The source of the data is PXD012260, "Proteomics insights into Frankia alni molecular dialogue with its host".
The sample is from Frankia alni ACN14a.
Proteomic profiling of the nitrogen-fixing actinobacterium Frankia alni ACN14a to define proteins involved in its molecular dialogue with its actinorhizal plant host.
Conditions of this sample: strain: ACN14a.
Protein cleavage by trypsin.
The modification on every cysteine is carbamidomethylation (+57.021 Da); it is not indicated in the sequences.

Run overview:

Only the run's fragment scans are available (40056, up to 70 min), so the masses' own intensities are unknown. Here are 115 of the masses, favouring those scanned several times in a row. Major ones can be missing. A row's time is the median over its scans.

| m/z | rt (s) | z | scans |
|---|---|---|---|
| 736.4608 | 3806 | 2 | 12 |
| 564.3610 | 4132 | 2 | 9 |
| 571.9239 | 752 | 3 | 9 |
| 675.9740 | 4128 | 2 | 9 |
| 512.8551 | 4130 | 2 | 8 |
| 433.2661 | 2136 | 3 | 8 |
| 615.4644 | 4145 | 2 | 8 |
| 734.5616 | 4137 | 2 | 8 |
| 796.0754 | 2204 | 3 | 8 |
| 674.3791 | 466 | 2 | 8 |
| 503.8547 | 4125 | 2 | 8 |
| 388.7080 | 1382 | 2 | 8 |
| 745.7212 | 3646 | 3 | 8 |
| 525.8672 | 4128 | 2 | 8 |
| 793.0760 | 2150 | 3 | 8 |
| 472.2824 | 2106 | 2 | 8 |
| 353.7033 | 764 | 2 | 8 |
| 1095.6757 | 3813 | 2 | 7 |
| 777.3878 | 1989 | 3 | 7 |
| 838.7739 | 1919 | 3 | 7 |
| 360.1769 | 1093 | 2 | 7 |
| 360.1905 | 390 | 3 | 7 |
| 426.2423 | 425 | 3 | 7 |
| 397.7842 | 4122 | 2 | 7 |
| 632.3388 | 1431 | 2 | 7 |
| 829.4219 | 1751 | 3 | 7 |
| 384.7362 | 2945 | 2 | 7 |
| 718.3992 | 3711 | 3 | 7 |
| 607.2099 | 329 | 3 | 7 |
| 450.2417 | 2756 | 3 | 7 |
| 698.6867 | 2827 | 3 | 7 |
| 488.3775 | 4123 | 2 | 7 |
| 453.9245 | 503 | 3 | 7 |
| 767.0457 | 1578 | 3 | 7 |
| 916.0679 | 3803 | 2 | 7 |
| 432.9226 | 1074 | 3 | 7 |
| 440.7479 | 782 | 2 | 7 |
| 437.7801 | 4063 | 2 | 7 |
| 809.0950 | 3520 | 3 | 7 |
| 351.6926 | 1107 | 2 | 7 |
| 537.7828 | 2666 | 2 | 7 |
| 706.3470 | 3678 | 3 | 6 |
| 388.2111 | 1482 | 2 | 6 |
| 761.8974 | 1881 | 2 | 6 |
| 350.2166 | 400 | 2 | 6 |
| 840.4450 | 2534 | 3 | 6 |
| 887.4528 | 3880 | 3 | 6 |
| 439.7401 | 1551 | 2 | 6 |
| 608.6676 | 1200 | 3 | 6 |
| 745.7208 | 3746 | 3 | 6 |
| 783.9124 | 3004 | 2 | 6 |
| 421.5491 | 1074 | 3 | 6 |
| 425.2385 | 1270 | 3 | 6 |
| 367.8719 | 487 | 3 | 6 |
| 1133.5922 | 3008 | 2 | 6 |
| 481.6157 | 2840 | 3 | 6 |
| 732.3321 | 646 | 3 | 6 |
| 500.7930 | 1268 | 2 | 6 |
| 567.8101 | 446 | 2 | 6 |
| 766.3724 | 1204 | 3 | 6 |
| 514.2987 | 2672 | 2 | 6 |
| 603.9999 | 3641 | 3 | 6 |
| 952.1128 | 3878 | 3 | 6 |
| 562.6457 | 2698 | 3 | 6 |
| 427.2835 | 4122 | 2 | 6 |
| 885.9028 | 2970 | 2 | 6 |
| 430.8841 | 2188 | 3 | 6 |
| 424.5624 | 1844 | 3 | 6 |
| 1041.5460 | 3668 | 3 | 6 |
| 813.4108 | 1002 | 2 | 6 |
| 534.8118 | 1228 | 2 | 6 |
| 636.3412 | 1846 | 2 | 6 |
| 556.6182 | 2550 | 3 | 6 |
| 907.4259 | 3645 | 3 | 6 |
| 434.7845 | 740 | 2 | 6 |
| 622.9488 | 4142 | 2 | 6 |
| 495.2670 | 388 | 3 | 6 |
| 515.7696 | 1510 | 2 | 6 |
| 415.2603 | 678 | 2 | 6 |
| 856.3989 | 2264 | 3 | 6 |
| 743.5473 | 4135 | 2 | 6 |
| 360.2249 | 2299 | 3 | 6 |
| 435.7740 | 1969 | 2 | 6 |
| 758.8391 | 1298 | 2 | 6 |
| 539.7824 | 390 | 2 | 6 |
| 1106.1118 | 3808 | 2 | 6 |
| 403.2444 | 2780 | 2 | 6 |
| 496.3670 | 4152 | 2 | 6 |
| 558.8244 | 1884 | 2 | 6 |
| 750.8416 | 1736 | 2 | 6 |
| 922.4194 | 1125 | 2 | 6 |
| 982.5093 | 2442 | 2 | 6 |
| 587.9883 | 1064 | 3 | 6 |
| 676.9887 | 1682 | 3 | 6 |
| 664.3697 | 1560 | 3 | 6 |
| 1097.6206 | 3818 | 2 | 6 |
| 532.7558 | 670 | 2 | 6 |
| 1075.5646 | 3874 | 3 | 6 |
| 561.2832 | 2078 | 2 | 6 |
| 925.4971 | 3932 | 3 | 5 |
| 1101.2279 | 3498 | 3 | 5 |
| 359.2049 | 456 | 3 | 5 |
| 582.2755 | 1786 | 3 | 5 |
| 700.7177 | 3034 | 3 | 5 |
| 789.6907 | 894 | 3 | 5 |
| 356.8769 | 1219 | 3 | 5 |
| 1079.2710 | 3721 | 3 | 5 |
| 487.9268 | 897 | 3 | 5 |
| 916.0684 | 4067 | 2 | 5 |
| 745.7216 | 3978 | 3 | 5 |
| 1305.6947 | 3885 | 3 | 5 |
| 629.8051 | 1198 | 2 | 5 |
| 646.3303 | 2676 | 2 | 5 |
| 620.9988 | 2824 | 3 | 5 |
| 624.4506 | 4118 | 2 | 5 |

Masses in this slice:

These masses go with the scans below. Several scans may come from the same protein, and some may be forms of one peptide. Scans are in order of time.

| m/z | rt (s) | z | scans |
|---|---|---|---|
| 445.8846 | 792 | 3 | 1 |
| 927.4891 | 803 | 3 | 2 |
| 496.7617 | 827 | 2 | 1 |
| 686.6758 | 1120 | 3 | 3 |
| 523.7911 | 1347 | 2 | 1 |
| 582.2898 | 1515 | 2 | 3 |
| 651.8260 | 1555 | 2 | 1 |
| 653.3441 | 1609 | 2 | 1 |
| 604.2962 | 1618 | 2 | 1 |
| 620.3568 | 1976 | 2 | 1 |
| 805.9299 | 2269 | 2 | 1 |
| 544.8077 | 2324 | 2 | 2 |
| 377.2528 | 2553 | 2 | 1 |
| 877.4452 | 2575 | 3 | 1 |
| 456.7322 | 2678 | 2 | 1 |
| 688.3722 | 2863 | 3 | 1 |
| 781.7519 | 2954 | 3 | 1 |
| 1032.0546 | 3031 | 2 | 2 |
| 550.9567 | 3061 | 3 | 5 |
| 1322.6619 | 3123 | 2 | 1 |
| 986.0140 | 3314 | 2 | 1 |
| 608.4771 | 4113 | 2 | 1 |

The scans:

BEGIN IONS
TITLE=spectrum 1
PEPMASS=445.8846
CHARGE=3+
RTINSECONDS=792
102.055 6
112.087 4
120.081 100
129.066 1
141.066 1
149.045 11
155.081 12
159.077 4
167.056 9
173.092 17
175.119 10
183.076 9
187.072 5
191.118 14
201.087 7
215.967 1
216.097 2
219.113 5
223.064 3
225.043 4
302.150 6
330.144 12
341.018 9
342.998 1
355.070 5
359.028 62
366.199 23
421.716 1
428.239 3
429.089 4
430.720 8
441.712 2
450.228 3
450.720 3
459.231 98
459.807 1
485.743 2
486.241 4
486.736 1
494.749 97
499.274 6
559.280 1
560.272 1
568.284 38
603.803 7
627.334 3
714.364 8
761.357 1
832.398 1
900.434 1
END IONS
Assignment: EAFAGESQANRR
Estimated confidence: near certain, 99%
From: Rubrerythrin (Rr) (FRAAL5116, Q0RFI7)
Matched peaks: imm F 120.081 | y8++ 459.231 | y9++ 494.749 | y10++ 568.284 | y6++ 366.199 | a2+ 173.092 | int. AF-CO 191.118 | b3-H2O+ 330.144 | y1+ 175.119 | b2-H2O+ 183.076 | y7++ 430.720 | y6-NH3+ 714.364 | b2+ 201.087 | y11++ 603.803 | y4-NH3+ 499.274 | a1+ 102.055 | int. GE 187.072 | int. AF 219.113 | int. GE-CO 159.077 | imm R-NH3 112.087 | y9-NH3++ 486.241 | y8-NH3++ 450.720 | y3-NH3+ 428.239 | y5-NH3+ 627.334 | y8-H2O++ 450.228 | y9-H2O++ 485.743 | int. SQ 216.097 | y10-H2O++ 559.280 | y8-NH3+ 900.434 | int. AG 129.066 | y7-H2O++ 421.716

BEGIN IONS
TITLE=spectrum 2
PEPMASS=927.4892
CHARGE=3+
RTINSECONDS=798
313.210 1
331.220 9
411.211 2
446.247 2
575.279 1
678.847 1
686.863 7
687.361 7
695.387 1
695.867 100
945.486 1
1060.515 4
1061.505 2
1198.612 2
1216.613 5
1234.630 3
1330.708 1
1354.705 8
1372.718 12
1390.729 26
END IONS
Assignment: no peptide assigned

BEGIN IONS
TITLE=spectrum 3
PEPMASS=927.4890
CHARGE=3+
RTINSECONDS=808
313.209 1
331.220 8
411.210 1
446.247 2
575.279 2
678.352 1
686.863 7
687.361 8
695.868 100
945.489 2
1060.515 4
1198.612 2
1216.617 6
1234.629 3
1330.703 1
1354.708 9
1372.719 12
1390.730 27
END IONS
Assignment: unknown

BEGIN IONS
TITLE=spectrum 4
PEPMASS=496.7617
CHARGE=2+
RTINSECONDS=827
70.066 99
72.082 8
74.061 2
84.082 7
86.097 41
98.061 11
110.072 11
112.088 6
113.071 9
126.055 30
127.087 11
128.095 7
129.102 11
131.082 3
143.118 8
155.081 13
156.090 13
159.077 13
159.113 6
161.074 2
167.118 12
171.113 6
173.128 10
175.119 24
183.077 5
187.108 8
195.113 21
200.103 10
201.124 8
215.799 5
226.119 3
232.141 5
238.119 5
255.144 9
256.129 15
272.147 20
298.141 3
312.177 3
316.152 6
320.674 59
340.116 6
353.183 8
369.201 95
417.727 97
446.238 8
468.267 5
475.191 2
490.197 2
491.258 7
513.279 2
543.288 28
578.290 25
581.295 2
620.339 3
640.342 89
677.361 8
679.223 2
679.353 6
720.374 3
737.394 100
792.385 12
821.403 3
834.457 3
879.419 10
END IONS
Assignment: TGPPPPPSSR
Estimated confidence: near certain, 99%
From: Uncharacterized protein (FRAAL1251, Q0RRA8)
Matched peaks: y7+ 737.394 | imm P 70.066 | y8++ 417.727 | y7++ 369.201 | y6+ 640.342 | y6++ 320.674 | y5+ 543.288 | y1+ 175.119 | int. PP 195.113 | y5++ 272.147 | b3+ 256.129 | int. GP 155.081 | b2+ 159.077 | int. PP-CO 167.118 | int. GP-CO 127.087 | y4+ 446.238 | b4+ 353.183 | imm R-NH3 112.088 | b3-H2O+ 238.119 | y7-NH3+ 720.374 | a2+ 131.082 | a1+ 74.061
Probable second peptide in the scan: ISDVSGSATR (2+), giving b2+ 201.124 | b3+ 316.152 | y5+ 491.258 | y6+ 578.290 | y7+ 677.361 | y8+ 792.385 | y9+ 879.419

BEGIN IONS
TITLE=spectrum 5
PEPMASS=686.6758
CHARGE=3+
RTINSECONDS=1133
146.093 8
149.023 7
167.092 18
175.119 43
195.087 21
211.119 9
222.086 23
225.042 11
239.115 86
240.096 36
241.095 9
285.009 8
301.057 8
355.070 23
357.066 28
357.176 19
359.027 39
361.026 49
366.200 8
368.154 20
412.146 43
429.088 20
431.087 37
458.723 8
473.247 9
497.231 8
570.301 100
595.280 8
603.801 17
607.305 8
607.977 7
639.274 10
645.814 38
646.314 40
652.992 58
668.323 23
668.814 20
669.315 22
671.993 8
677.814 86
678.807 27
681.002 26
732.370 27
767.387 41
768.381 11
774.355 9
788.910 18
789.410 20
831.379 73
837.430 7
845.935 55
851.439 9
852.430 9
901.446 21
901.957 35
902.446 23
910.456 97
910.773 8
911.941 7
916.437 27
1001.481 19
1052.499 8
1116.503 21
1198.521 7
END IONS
Relative to scan 1, this peptide measures about 722.37 Da heavier. The peaks in common include scan 1's y1+, y6++ and y11++.
Assignment: THENLKEAFAGESQANRR
Estimated confidence: very likely, 90%
From: Rubrerythrin (Rr) (FRAAL5116, Q0RFI7)
Matched peaks: y16++ 910.456 | b2+ 239.115 | y17+++ 652.992 | y15++ 845.935 | y1+ 175.119 | y13++ 732.370 | p-NH3+++ 681.002 | y12++ 668.323 | y16-H2O++ 901.446 | y14++ isotope 789.410 | b3+ 368.154 | int. ENL 357.176 | y14++ 788.910 | y11++ 603.801 | a2+ 211.119 | b7+ 852.430 | y6++ 366.200 | b5+ 595.280 | b9-H2O+ 1052.499 | y16+++ 607.305 | y15-NH3++ 837.430

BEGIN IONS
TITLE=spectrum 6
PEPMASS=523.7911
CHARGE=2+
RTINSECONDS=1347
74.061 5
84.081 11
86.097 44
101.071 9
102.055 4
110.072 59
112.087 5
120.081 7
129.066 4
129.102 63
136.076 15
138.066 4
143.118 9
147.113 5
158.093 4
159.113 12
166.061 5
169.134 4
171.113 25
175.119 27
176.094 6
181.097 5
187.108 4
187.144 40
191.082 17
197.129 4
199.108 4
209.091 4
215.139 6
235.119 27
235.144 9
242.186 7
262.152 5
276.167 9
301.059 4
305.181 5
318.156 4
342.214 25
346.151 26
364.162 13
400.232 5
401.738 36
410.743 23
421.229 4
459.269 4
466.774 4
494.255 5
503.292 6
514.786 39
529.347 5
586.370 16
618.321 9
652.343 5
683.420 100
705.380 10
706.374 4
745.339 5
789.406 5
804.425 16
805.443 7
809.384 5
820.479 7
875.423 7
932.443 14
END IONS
Assignment: EPHPGGILAR
Estimated confidence: near certain, 99%
From: Uncharacterized protein (FRAAL6094, Q0RCV6)
Matched peaks: y7+ 683.420 | imm H 110.072 | imm L/I 86.097 | p-H2O++ 514.786 | y1+ 175.119 | int. PH 235.119 | b3-H2O+ 346.151 | y7++ 342.214 | y8++ 410.743 | y6+ 586.370 | b3+ 364.162 | y8+ 820.479 | y5+ 529.347 | imm R-NH3 112.087 | b2-H2O+ 209.091 | a2+ 199.108 | y1-NH3+ 158.093 | y9++ 459.269 | a1+ 102.055
Probable second peptide in the scan: LGAGEDQLSR (2+), giving b2+ 171.113 | y2+ 262.152 | y4+ 503.292 | y5+ 618.321 | y8+ 875.423 | y9+ 932.443

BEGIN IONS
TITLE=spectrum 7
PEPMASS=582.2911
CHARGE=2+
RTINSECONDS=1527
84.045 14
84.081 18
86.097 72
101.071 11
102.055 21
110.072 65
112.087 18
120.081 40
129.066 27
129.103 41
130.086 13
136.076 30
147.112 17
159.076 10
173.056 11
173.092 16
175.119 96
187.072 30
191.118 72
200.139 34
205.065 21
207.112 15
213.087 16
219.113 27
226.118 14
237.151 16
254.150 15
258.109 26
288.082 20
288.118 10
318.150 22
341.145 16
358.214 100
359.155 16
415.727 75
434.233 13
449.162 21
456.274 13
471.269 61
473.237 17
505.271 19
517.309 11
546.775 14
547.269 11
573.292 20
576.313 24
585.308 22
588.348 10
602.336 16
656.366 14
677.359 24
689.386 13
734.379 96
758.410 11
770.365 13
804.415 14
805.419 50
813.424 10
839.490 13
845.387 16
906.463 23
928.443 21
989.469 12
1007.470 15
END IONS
Assignment: AFDDIEAARR
Estimated confidence: near certain, 98%
From: Carboxymethylenebutenolidase (Dienelactone hydrolase) (DLH) (FRAAL4887, Q0RG61)
Matched peaks: y6++ 358.214 | y1+ 175.119 | y7++ 415.727 | imm L/I 86.097 | a2+ 191.118 | imm F 120.081 | b2+ 219.113 | y5-NH3+ 585.308 | y8-NH3+ 928.443 | imm E 102.055 | b4+ 449.162 | p-H2O++ 573.292 | imm R-NH3 112.087 | y8++ 473.237 | y5+ 602.336 | y9++ 546.775 | imm E-H2O 84.045 | b9+ 989.469 | y7-NH3+ 813.424

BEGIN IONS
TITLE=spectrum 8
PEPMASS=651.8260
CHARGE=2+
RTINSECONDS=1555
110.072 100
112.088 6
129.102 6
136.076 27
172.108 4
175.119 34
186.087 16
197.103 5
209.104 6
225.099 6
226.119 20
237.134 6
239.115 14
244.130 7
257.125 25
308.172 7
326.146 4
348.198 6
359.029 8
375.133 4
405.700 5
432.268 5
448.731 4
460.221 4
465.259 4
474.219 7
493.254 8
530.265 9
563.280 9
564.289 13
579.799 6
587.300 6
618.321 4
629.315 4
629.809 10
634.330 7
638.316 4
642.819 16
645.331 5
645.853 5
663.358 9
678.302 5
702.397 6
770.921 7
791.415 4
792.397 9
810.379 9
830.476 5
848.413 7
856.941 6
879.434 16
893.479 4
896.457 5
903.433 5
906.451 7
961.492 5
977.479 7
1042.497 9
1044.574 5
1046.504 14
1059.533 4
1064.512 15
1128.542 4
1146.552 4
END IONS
Assignment: GSVYSFTETRR
Estimated confidence: near certain, 99%
From: DUF35 domain-containing protein (FRAAL0408, Q0RTL5)
Matched peaks: y1+ 175.119 | imm Y 136.076 | b3-H2O+ 226.119 | y7-NH3+ 879.434 | p-H2O++ 642.819 | y8++ 530.265 | y6-NH3+ 792.397 | y8-NH3+ 1042.497 | b3+ 244.130 | imm R-NH3 112.088 | y9++ 579.799 | y7+ 896.457 | y5-NH3+ 645.331 | y3+ 432.268 | b10+ 1128.542 | y6-H2O+ 791.415 | y8+ 1059.533 | y7++ 448.731
Probable second peptide in the scan: QAGYLTGHYIAVDGGHHR (3+), giving b3+ 257.125 | y5+ 563.280 | y6+ 678.302 | y8+ 848.413 | y9+ 961.492

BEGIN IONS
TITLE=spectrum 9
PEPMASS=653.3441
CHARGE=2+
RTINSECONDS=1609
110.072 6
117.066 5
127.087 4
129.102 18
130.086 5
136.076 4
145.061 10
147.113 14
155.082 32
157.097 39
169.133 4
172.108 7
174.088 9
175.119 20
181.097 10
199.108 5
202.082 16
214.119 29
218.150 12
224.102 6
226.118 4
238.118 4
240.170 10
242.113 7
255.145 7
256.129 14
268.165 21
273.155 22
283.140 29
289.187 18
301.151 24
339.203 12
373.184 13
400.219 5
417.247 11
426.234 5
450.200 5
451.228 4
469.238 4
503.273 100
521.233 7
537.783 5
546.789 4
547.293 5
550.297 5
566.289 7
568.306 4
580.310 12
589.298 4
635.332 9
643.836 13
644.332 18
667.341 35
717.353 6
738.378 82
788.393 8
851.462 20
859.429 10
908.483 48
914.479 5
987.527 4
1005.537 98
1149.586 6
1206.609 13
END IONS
Assignment: VGGSPGIASYQAAK
Estimated confidence: near certain, 99%
From: Putatine short chain dehydrogenase/reductase (FRAAL5375, Q0REU7)
Matched peaks: y10++ 503.273 | y10+ 1005.537 | y7+ 738.378 | y9+ 908.483 | b2+ 157.097 | y6+ 667.341 | int. PG 155.082 | b4-H2O+ 283.140 | b3+ 214.119 | b4+ 301.151 | a4+ 273.155 | int. PGI 268.165 | y8+ 851.462 | a2+ 129.102 | y3+ 289.187 | p-H2O++ 644.332 | int. GGS 202.082 | y1+ 147.113 | y13+ 1206.609 | int. PGIA 339.203 | y2+ 218.150 | y5+ 580.310 | y4+ 417.247 | int. GS 145.061 | int. GSP 242.113 | y12-H2O++ 566.289 | int. GSP-H2O 224.102 | y12+ 1149.586 | int. GS-CO 117.066 | y11-H2O++ 537.783 | b7-H2O+ 550.297 | y8++ 426.234 | y1-NH3+ 130.086 | int. ASYQ 450.200 | y4-NH3+ 400.219 | int. PG-CO 127.087 | b7+ 568.306 | imm Y 136.076 | int. PGIASY 589.298 | y10-H2O+ 987.527 | y11++ 546.789

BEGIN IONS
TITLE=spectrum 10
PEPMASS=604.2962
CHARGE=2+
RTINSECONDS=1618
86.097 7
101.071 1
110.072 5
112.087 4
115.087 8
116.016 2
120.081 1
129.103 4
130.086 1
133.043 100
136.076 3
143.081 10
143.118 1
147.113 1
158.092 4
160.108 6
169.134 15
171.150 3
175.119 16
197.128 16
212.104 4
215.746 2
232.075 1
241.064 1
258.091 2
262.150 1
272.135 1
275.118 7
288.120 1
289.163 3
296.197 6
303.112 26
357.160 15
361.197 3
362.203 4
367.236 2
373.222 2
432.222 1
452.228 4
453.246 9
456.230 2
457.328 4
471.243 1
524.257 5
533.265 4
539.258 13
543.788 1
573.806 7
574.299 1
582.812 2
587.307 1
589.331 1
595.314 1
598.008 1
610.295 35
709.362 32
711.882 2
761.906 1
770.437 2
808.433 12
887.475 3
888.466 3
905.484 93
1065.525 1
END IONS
Assignment: AACPVVASYGGR
Estimated confidence: near certain, 99%
From: Carboxymethylenebutenolidase (Dienelactone hydrolase) (DLH) (FRAAL4887, Q0RG61)
Matched peaks: imm C(cam) 133.043 | y9+ 905.484 | y6+ 610.295 | y7+ 709.362 | b3+ 303.112 | y1+ 175.119 | int. PV 197.128 | int. PV-CO 169.134 | int. CPV 357.160 | y5+ 539.258 | y8+ 808.433 | b2+ 143.081 | y9++ 453.246 | a2+ 115.087 | a3+ 275.118 | int. PVV 296.197 | y10-H2O++ 524.257 | y10++ 533.265 | y1-NH3+ 158.092 | y4+ 452.228 | imm R-NH3 112.087 | imm Y 136.076 | y3+ 289.163 | y9-H2O+ 887.475 | y9-NH3+ 888.466 | int. CP 258.091 | int. CPVV 456.230 | int. PVVA 367.236 | y10+ 1065.525 | int. AC 232.075 | y3-NH3+ 272.135

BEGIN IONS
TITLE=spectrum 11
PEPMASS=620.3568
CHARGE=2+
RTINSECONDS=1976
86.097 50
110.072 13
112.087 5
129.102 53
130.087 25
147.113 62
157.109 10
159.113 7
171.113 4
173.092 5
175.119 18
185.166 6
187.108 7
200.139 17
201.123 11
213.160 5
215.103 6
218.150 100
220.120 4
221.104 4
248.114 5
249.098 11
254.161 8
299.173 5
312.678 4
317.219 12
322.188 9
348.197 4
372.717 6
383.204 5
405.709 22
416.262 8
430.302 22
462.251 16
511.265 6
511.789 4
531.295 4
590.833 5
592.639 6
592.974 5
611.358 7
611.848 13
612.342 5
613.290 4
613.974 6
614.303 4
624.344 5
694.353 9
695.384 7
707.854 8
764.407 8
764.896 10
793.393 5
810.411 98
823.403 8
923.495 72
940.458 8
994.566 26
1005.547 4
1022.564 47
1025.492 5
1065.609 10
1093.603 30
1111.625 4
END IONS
Assignment: RPEQLADLVAK
Estimated confidence: near certain, 99%
From: Putatine short chain dehydrogenase/reductase (FRAAL5375, Q0REU7)
Matched peaks: y2+ 218.150 | b7+ 810.411 | b8+ 923.495 | y1+ 147.113 | y1-H2O+ 129.102 | imm L/I 86.097 | b9+ 1022.564 | b10+ 1093.603 | a9+ 994.566 | y1-NH3+ 130.087 | y4+ 430.302 | b7++ 405.709 | y2-H2O+ 200.139 | b8++ 462.251 | p-NH3++ 611.848 | y3+ 317.219 | y2-NH3+ 201.123 | a10+ 1065.609 | b2+ 254.161 | p-H2O++ 611.358 | b6+ 695.384 | int. LV-CO 185.166 | b4+ 511.265 | int. LV 213.160 | b3+ 383.204 | b5+ 624.344 | imm R-NH3 112.087 | b6++ 348.197 | int. VA 171.113 | b9-NH3+ 1005.547 | b9++ 511.789 | b5++ 312.678

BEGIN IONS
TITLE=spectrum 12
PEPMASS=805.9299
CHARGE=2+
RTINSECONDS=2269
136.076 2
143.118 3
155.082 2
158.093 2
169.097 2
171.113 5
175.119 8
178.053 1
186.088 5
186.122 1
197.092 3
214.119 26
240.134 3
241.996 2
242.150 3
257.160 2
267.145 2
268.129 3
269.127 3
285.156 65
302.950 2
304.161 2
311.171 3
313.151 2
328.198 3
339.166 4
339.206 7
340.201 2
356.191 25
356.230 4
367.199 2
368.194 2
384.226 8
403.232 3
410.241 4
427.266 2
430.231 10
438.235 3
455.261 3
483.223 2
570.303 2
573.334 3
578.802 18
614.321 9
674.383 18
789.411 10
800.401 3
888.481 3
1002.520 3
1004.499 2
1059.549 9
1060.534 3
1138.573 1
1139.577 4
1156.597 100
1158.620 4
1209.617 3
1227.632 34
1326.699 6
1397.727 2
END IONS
Assignment: VNAVAPGNVDTGIVER
Estimated confidence: near certain, 99%
From: Oxidoreductase, short chain dehydrogenase/reductase family (FRAAL4712, Q0RGN4)
Matched peaks: y11+ 1156.597 | b3+ 285.156 | y12+ 1227.632 | b2+ 214.119 | int. NAVA 356.191 | y11++ 578.802 | y6+ 674.383 | y7+ 789.411 | y10+ 1059.549 | y12++ 614.321 | b4+ 384.226 | y1+ 175.119 | int. AVAP 339.206 | y13+ 1326.699 | int. AV 171.113 | int. NA 186.088 | a4+ 356.230 | y11-NH3+ 1139.577 | y3+ 403.232 | y8+ 888.481 | int. PGN 269.127 | b5+ 455.261 | int. AV-CO 143.118 | y9+ 1002.520 | b3-NH3+ 268.129 | y5+ 573.334 | b5-NH3+ 438.235 | y12-H2O+ 1209.617 | b2-NH3+ 197.092 | int. AVA 242.150 | int. AP 169.097 | a3+ 257.160 | b3-H2O+ 267.145 | int. PGNVD 483.223 | int. PG 155.082 | b4-NH3+ 367.199 | y14+ 1397.727 | a5+ 427.266 | y1-NH3+ 158.093 | int. PGNV 368.194 | y2+ 304.161 | a2+ 186.122 | y11-H2O+ 1138.573

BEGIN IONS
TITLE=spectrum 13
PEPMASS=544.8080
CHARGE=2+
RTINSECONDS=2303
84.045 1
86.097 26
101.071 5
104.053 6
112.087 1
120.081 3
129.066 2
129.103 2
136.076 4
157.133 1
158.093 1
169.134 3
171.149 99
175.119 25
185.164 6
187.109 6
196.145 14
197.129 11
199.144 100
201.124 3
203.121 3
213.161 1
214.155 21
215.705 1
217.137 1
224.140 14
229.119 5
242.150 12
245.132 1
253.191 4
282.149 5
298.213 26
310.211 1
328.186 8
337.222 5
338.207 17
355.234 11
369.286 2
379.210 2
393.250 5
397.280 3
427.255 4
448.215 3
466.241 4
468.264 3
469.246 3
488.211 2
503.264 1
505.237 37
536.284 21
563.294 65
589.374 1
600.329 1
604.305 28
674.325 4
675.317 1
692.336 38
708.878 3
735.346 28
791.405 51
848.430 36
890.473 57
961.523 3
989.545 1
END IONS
Assignment: VVVVEPSGFR
Estimated confidence: near certain, 99%
From: Putatine short chain dehydrogenase/reductase (FRAAL5375, Q0REU7)
Matched peaks: b2+ 199.144 | a2+ 171.149 | y5+ 563.294 | y8+ 890.473 | y7+ 791.405 | y6+ 692.336 | b3+ 298.213 | y1+ 175.119 | int. VVE 328.186 | y5++ 282.149 | int. VE 229.119 | y6-H2O+ 674.325 | y4+ 466.241 | int. VVVE 427.255 | imm F 120.081 | int. VE-CO 201.124 | b4+ 397.280 | a4+ 369.286 | y3+ 379.210 | y9+ 989.545 | imm E-H2O 84.045 | imm R-NH3 112.087 | y6-NH3+ 675.317 | y1-NH3+ 158.093

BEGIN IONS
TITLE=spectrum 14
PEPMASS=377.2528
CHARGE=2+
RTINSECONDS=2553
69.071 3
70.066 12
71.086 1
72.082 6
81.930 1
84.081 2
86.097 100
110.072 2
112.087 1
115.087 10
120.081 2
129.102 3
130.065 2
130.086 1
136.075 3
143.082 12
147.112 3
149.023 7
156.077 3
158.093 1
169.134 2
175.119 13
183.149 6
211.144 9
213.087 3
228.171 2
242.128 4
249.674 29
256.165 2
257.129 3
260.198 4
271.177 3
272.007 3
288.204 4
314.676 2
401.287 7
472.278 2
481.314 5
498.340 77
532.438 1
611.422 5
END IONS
Assignment: AAIPLLR
Estimated confidence: near certain, 98%
From: Putatine short chain dehydrogenase/reductase (FRAAL5375, Q0REU7)
Matched peaks: imm L/I 86.097 | y4+ 498.340 | y4++ 249.674 | y1+ 175.119 | imm P 70.066 | b2+ 143.082 | a2+ 115.087 | int. IP 211.144 | y3+ 401.287 | int. IP-CO 183.149 | y5+ 611.422 | y4-NH3+ 481.314 | y2+ 288.204 | y2-NH3+ 271.177 | b3+ 256.165 | a3+ 228.171 | y1-NH3+ 158.093 | imm R-NH3 112.087

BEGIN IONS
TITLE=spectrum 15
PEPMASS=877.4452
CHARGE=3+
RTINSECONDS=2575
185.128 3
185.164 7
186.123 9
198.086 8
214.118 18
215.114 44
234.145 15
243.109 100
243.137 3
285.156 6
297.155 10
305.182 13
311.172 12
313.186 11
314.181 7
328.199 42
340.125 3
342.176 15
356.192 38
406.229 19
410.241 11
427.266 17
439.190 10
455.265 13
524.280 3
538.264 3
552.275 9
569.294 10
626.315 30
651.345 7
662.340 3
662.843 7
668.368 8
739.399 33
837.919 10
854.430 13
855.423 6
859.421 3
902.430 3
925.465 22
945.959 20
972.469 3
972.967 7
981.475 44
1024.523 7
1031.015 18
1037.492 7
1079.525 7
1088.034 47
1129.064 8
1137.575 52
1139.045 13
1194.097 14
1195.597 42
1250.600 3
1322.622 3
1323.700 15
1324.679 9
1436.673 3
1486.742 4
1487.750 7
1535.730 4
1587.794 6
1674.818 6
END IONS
Assignment: GGGAIVNVASESTYKGNVADIGYTASK at M+1
Estimated confidence: near certain, 99%
From: Oxidoreductase, short chain dehydrogenase/reductase family (FRAAL4712, Q0RGN4)
Matched peaks: b4+ 243.109 | y22++ 1137.575 | y21++ 1088.034 | a4+ 215.114 | y19++ 981.475 | a5+ 328.199 | y12+ 1195.597 | b5+ 356.192 | b9+ 739.399 | y6+ 626.315 | y9+ 925.465 | b20++ 945.959 | y4+ 406.229 | b22++ 1031.015 | int. VN 214.118 | a6+ 427.266 | int. GNVA 342.176 | y13+ 1323.700 | y2+ 234.145 | y23++ 1194.097 | b6+ 455.265 | y3+ 305.182 | y8+ 854.430 | int. VNV 313.186 | y16++ 837.919 | b7+ 569.294 | b7-NH3+ 552.275 | int. KG 186.123 | y22-NH3++ 1129.064 | b8+ 668.368 | y14+ isotope 1487.750 | b8-NH3+ 651.345 | y10+ 1024.523 | y13++ isotope 662.843 | y19-NH3++ 972.967 | y21-NH3++ 1079.525 | y16+ 1674.818 | int. NVA 285.156 | y15+ 1587.794 | y14+ 1486.742 | int. AI 185.128 | y19-H2O++ 972.469 | y17++ 902.430 | y13++ 662.340

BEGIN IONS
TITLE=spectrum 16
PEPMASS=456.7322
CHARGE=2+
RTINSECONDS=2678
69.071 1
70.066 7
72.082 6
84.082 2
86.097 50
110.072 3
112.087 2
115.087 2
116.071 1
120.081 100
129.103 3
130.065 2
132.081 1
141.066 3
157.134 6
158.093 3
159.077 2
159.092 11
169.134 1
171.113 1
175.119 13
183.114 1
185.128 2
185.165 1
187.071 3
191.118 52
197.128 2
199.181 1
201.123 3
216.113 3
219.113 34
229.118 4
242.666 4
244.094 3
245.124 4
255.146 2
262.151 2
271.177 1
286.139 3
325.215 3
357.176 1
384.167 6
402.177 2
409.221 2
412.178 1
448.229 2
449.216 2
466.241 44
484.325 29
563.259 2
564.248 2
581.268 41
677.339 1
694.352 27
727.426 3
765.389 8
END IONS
Assignment: FAIDGFSR
Estimated confidence: near certain, 99%
From: Putatine short chain dehydrogenase/reductase (FRAAL5375, Q0REU7)
Matched peaks: imm F 120.081 | a2+ 191.118 | imm L/I 86.097 | y4+ 466.241 | y5+ 581.268 | b2+ 219.113 | y6+ 694.352 | y1+ 175.119 | y7+ 765.389 | int. AI-CO 157.134 | y2-NH3+ 245.124 | int. ID 229.118 | int. ID-CO 201.123 | int. IDG 286.139 | y1-NH3+ 158.093 | y2+ 262.151 | imm R-NH3 112.087 | y5-H2O+ 563.259 | int. AI 185.128 | y3+ 409.221 | y4-H2O+ 448.229 | y4-NH3+ 449.216 | int. AIDG 357.176

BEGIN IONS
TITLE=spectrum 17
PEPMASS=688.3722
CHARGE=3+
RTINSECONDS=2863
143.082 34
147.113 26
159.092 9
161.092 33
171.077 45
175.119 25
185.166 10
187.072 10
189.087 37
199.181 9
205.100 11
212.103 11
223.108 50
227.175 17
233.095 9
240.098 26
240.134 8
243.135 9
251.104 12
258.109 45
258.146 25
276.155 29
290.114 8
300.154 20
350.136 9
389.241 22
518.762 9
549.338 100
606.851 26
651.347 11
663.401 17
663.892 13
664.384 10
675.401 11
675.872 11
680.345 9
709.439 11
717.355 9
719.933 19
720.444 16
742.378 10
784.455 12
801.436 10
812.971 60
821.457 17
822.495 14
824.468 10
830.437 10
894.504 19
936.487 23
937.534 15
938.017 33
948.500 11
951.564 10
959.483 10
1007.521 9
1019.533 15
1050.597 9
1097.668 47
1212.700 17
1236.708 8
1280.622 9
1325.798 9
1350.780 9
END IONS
Assignment: STSYGELLDTRPQIIIEK
Estimated confidence: near certain, 99%
From: Large ribosomal subunit protein uL13 (rplM, Q0RRN9)
Matched peaks: y9++ 549.338 | y14++ 812.971 | int. SY-CO 223.108 | y9+ 1097.668 | b3-H2O+ 258.109 | b2-H2O+ 171.077 | b2+ 189.087 | a2+ 161.092 | y16++ 938.017 | y2+ 276.155 | y1+ 147.113 | y10++ 606.851 | y2-H2O+ 258.146 | y3+ 389.241 | int. GEL 300.154 | y12++ 719.933 | y15++ 894.504 | y11++ 663.401 | y10+ 1212.700 | int. LL 227.175 | y7-H2O+ 822.495 | y13++ 784.455 | int. SY 251.104 | int. GE 187.072 | int. YGE 350.136 | int. LL-CO 199.181 | y11+ 1325.798 | int. EL 243.135

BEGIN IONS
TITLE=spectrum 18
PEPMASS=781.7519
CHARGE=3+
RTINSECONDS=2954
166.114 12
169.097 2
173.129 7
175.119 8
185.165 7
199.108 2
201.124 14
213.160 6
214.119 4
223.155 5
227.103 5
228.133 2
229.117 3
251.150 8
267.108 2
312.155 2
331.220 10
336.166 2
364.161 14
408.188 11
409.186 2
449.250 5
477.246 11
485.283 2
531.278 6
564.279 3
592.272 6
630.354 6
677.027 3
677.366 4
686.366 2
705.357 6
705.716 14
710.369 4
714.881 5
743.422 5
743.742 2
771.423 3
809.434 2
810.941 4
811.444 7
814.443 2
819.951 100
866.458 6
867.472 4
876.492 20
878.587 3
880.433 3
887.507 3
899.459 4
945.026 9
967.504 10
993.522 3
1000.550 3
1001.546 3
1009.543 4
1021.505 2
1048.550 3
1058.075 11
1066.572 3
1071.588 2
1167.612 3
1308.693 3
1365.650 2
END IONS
Assignment: DIPEHLPLGVNAAEGSIALDRR
Estimated confidence: near certain, 99%
From: Putatine short chain dehydrogenase/reductase (FRAAL5375, Q0REU7)
Matched peaks: y16++ 819.951 | y17++ 876.492 | y20+++ 705.716 | int. PEH 364.161 | a2+ 201.124 | y2++ 166.114 | int. IPEH 477.246 | y20++ 1058.075 | y2+ 331.220 | y18++ 945.026 | y1+ 175.119 | int. HL 251.150 | y16-NH3++ 811.444 | b5+ 592.272 | b6+ 705.357 | b8-H2O++ 449.250 | y14++ 714.881 | int. HL-CO 223.155 | int. PE 227.103 | y13-H2O++ 677.366 | int. VN 214.119 | y16-H2O++ 810.941 | y19++ 1009.543 | b2+ 229.117 | y8+ 887.507 | y15++ 771.423 | a5+ 564.279 | b11-H2O+ 1167.612 | b10+ 1071.588 | y13++ 686.366 | int. EH 267.108 | int. PE-CO 199.108

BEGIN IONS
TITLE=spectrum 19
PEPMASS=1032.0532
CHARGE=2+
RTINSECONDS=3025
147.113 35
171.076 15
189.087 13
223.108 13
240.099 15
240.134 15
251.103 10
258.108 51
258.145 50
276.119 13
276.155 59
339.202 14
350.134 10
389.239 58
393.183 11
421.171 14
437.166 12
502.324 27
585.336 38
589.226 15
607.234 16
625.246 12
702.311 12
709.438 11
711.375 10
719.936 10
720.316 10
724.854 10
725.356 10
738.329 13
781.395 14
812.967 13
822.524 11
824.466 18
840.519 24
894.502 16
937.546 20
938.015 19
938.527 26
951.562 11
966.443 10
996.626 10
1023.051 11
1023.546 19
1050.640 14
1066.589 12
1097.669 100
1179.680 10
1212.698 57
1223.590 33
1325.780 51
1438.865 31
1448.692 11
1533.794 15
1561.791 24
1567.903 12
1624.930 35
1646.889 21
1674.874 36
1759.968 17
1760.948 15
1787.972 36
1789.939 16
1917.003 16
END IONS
The same neutral mass as scan 17, in a different charge state, but 3 min later. Shared peaks include that scan's y3+, y9+, y10+, y11+, y12++, y14++, y15++ and y16++.
Assignment: STSYGELLDTRPQIIIEK
Estimated confidence: near certain, 99%
From: Large ribosomal subunit protein uL13 (rplM, Q0RRN9)
Matched peaks: y9+ 1097.669 | y2+ 276.155 | y3+ 389.239 | y10+ 1212.698 | y11+ 1325.780 | b3-H2O+ 258.108 | y2-H2O+ 258.145 | b15+ 1674.874 | y1+ 147.113 | y14+ 1624.930 | b11+ 1223.590 | y12+ 1438.865 | y4+ 502.324 | y7+ 840.519 | b14+ 1561.791 | y16++ 938.015 | p-NH3++ 1023.546 | b17+ 1917.003 | y15++ 894.502 | b6-H2O+ 607.234 | a14+ 1533.794 | b2-H2O+ 171.076 | int. PQI 339.202 | b14++ 781.395 | b4-H2O+ 421.171 | b7+ 738.329 | b3+ 276.119 | y14++ 812.967 | int. SY-CO 223.108 | b2+ 189.087 | int. SYGE 437.166 | b6+ 625.246 | y13+ 1567.903 | b13+ 1448.692 | p-H2O++ 1023.051 | b13++ isotope 725.356 | b9+ 966.443 | b13++ 724.854 | int. SY 251.103 | int. YGE 350.134 | b7-H2O+ 720.316 | y8+ 996.626 | y12++ 719.936

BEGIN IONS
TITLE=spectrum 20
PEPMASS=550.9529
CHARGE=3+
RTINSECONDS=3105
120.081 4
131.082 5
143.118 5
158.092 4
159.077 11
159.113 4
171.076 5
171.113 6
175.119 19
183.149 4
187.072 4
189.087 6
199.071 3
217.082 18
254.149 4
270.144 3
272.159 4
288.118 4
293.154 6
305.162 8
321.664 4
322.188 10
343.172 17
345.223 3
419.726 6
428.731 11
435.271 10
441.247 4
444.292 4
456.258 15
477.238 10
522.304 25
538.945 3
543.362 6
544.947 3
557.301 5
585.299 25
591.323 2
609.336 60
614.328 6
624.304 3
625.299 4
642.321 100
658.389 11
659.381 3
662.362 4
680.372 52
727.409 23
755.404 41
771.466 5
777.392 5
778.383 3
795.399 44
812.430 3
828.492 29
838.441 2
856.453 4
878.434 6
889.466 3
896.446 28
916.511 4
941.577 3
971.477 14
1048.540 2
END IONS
Assignment: RADIEGLTDASSLFR
Estimated confidence: near certain, 99%
From: Rubrerythrin (Rr) (FRAAL5116, Q0RFI7)
Matched peaks: b6+ 642.321 | y5+ 609.336 | y6+ 680.372 | y7+ 795.399 | b7+ 755.404 | y8+ 896.446 | y4+ 522.304 | b5+ 585.299 | a7+ 727.409 | y1+ 175.119 | int. TD 217.082 | b3+ 343.172 | b4+ 456.258 | b9+ 971.477 | b8++ 428.731 | int. AS 159.077 | b9-H2O++ 477.238 | y2+ 322.188 | y3+ 435.271 | y2-NH3+ 305.162 | b8-H2O++ 419.726 | int. GL 171.113 | b5++ 293.154 | a6+ 614.328 | y8-H2O+ 878.434 | int. TD-CO 189.087 | int. GL-CO 143.118 | a5+ 557.301 | int. AS-CO 131.082 | y7-H2O+ 777.392 | imm F 120.081 | int. GLT 272.159 | int. GLT-H2O 254.149 | int. AD 187.072 | y6-H2O+ 662.362 | b6++ 321.664 | b6-NH3+ 625.299 | b8+ 856.453 | int. TDA 288.118 | y1-NH3+ 158.092 | b6-H2O+ 624.304 | p-H2O+++ 544.947 | int. TD-H2O 199.071 | y5-H2O+ 591.323 | y10-H2O+ 1048.540 | b8-H2O+ 838.441

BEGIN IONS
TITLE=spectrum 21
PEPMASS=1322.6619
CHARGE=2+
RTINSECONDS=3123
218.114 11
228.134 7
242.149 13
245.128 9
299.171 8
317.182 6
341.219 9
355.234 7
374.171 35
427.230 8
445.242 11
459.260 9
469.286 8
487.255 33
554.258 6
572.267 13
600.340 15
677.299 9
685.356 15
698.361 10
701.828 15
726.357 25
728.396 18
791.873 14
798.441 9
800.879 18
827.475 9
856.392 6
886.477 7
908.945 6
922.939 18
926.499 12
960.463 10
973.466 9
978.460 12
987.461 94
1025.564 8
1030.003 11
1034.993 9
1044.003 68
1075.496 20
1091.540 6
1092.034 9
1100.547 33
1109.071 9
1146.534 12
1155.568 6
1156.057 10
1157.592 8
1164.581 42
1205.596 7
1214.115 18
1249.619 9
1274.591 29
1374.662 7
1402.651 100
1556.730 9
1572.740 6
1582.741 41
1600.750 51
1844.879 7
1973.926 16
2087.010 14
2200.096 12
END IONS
Assignment: VYAGPTHPHDAQQPTPFEIIQVAQ
Estimated confidence: near certain, 99%
From: Large ribosomal subunit protein uL13 (rplM, Q0RRN9)
Matched peaks: b13+ 1402.651 | b18++ 987.461 | b19++ 1044.003 | b15+ 1600.750 | b21++ 1164.581 | b15-H2O+ 1582.741 | int. PFE 374.171 | b20++ 1100.547 | int. PFEI 487.255 | b12+ 1274.591 | b7+ 726.357 | b10+ 1075.496 | int. PFEIIQ 728.396 | b22++ 1214.115 | b15++ 800.879 | b17++ 922.939 | b18+ 1973.926 | int. PTPFEI 685.356 | int. PFEII 600.340 | b13++ 701.828 | b19+ 2087.010 | b15-H2O++ 791.873 | int. IQ 242.149 | b20+ 2200.096 | b11+ 1146.534 | b18-H2O++ 978.460 | y2+ 218.114 | y4+ 445.242 | a7+ 698.361 | b9+ 960.463 | b19-H2O++ 1034.993 | b23++ 1249.619 | b2-H2O+ 245.128 | int. PHDAQQ 677.299 | int. IQV 341.219 | b20-NH3++ 1092.034 | y4-H2O+ 427.230 | y3-H2O+ 299.171 | b17+ 1844.879 | int. QV 228.134 | a13+ 1374.662 | b22-NH3++ 1205.596 | int. IIQ 355.234 | b21-H2O++ 1155.568 | y3+ 317.182 | b20-H2O++ 1091.540

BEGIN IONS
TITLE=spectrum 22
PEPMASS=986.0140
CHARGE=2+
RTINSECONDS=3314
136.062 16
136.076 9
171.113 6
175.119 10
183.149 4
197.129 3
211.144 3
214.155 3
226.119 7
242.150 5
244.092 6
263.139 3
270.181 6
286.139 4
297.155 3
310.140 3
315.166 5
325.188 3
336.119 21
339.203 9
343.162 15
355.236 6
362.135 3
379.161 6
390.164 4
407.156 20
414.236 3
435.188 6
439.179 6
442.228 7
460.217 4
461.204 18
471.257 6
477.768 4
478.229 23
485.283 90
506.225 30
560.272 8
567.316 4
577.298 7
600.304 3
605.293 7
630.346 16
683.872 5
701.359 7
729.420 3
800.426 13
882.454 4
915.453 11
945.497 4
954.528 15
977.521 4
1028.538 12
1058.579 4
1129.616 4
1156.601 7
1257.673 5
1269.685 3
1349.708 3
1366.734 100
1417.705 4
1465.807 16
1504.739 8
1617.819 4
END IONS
Assignment: YGDAVVPLQLDVTDPAAAR
Estimated confidence: near certain, 99%
From: Putatine short chain dehydrogenase/reductase (FRAAL5375, Q0REU7)
Matched peaks: y13+ 1366.734 | y5+ 485.283 | b5+ 506.225 | a5+ 478.229 | b3+ 336.119 | b4+ 407.156 | y14+ 1465.807 | int. GDAV 343.162 | y8+ 800.426 | y10+ 1028.538 | y9+ 915.453 | y1+ 175.119 | int. PLQ 339.203 | imm Y 136.076 | a6+ 577.298 | b6+ 605.293 | y7+ 701.359 | y11+ 1156.601 | int. GDA 244.092 | int. AVV 270.181 | a4+ 379.161 | int. AV 171.113 | int. LQL 355.236 | y13++ 683.872 | int. LQ 242.150 | int. DAV 286.139 | int. PL-CO 183.149 | int. PLQLD 567.316 | y12+ 1269.685 | y13-NH3+ 1349.708 | y6+ 600.304 | int. VP 197.129 | int. PL 211.144 | int. LQ-CO 214.155

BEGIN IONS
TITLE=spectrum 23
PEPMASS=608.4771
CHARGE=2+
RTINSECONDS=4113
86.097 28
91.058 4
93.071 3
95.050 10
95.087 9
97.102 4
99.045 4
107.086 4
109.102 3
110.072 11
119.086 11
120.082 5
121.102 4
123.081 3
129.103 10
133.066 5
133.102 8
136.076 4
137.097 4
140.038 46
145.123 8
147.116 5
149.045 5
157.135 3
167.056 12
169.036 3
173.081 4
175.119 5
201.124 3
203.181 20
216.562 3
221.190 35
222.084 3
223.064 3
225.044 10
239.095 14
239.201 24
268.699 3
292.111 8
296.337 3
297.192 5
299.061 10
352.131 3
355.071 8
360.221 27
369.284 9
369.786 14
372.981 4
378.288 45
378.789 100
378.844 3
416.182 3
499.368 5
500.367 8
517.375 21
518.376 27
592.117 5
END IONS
Assignment: none found

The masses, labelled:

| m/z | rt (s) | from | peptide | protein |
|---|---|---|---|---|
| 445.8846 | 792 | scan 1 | EAFAGESQANRR | Rubrerythrin (Rr) (Q0RFI7) |
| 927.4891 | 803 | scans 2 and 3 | no label | - |
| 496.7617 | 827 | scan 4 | TGPPPPPSSR | Uncharacterized protein (Q0RRA8) |
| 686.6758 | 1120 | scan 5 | THENLKEAFAGESQANRR | Rubrerythrin (Rr) (Q0RFI7) |
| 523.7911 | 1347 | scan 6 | EPHPGGILAR | Uncharacterized protein (Q0RCV6) |
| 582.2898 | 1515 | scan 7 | AFDDIEAARR | Carboxymethylenebutenolidase (Dienelactone hydrolase) (DLH) (Q0RG61) |
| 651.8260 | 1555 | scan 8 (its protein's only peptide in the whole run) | GSVYSFTETRR | DUF35 domain-containing protein (Q0RTL5) (rests on one peptide) |
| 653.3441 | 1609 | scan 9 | VGGSPGIASYQAAK | Putatine short chain dehydrogenase/reductase (Q0REU7) |
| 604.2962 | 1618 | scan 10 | AACPVVASYGGR | Carboxymethylenebutenolidase (Dienelactone hydrolase) (DLH) (Q0RG61) |
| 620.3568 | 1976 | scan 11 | RPEQLADLVAK | Putatine short chain dehydrogenase/reductase (Q0REU7) |
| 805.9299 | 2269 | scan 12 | VNAVAPGNVDTGIVER | Oxidoreductase, short chain dehydrogenase/reductase family (Q0RGN4) |
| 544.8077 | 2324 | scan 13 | VVVVEPSGFR | Putatine short chain dehydrogenase/reductase (Q0REU7) |
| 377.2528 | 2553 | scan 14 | AAIPLLR | Putatine short chain dehydrogenase/reductase (Q0REU7) |
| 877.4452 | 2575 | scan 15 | GGGAIVNVASESTYKGNVADIGYTASK at M+1 | Oxidoreductase, short chain dehydrogenase/reductase family (Q0RGN4) |
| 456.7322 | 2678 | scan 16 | FAIDGFSR | Putatine short chain dehydrogenase/reductase (Q0REU7) |
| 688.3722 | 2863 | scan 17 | STSYGELLDTRPQIIIEK | rplM |
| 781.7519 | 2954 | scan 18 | DIPEHLPLGVNAAEGSIALDRR | Putatine short chain dehydrogenase/reductase (Q0REU7) |
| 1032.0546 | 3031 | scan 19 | STSYGELLDTRPQIIIEK | rplM |
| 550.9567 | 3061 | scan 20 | RADIEGLTDASSLFR | Rubrerythrin (Rr) (Q0RFI7) |
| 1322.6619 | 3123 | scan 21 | VYAGPTHPHDAQQPTPFEIIQVAQ | rplM |
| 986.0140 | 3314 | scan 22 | YGDAVVPLQLDVTDPAAAR | Putatine short chain dehydrogenase/reductase (Q0REU7) |
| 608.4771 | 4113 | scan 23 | no label | - |

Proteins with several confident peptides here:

- Scans 1, 5 and 20: 3 peptides of Rubrerythrin (Rr) (FRAAL5116, Q0RFI7). These scans cover residues 9-26 and 33-47 of its 146 residues.
- Scans 7 and 10: 2 peptides of Carboxymethylenebutenolidase (Dienelactone hydrolase) (DLH) (FRAAL4887, Q0RG61). These scans cover residues 108-117 and 169-180 of its 262 residues.
- Scans 9, 11, 13, 14, 16, 18 and 22: 7 peptides of Putatine short chain dehydrogenase/reductase (FRAAL5375, Q0REU7). These scans cover residues 52-81, 134-140, 157-178, 191-200 and 254-275 of its 306 residues.
- Scans 12 and 15: 2 peptides of Oxidoreductase, short chain dehydrogenase/reductase family (FRAAL4712, Q0RGN4). These scans cover residues 139-165 and 186-201 of its 258 residues.
- Scans 17, 19 and 21: 2 peptides of Large ribosomal subunit protein uL13 (rplM, Q0RRN9). These scans cover residues 73-90 and 111-134 of its 134 residues.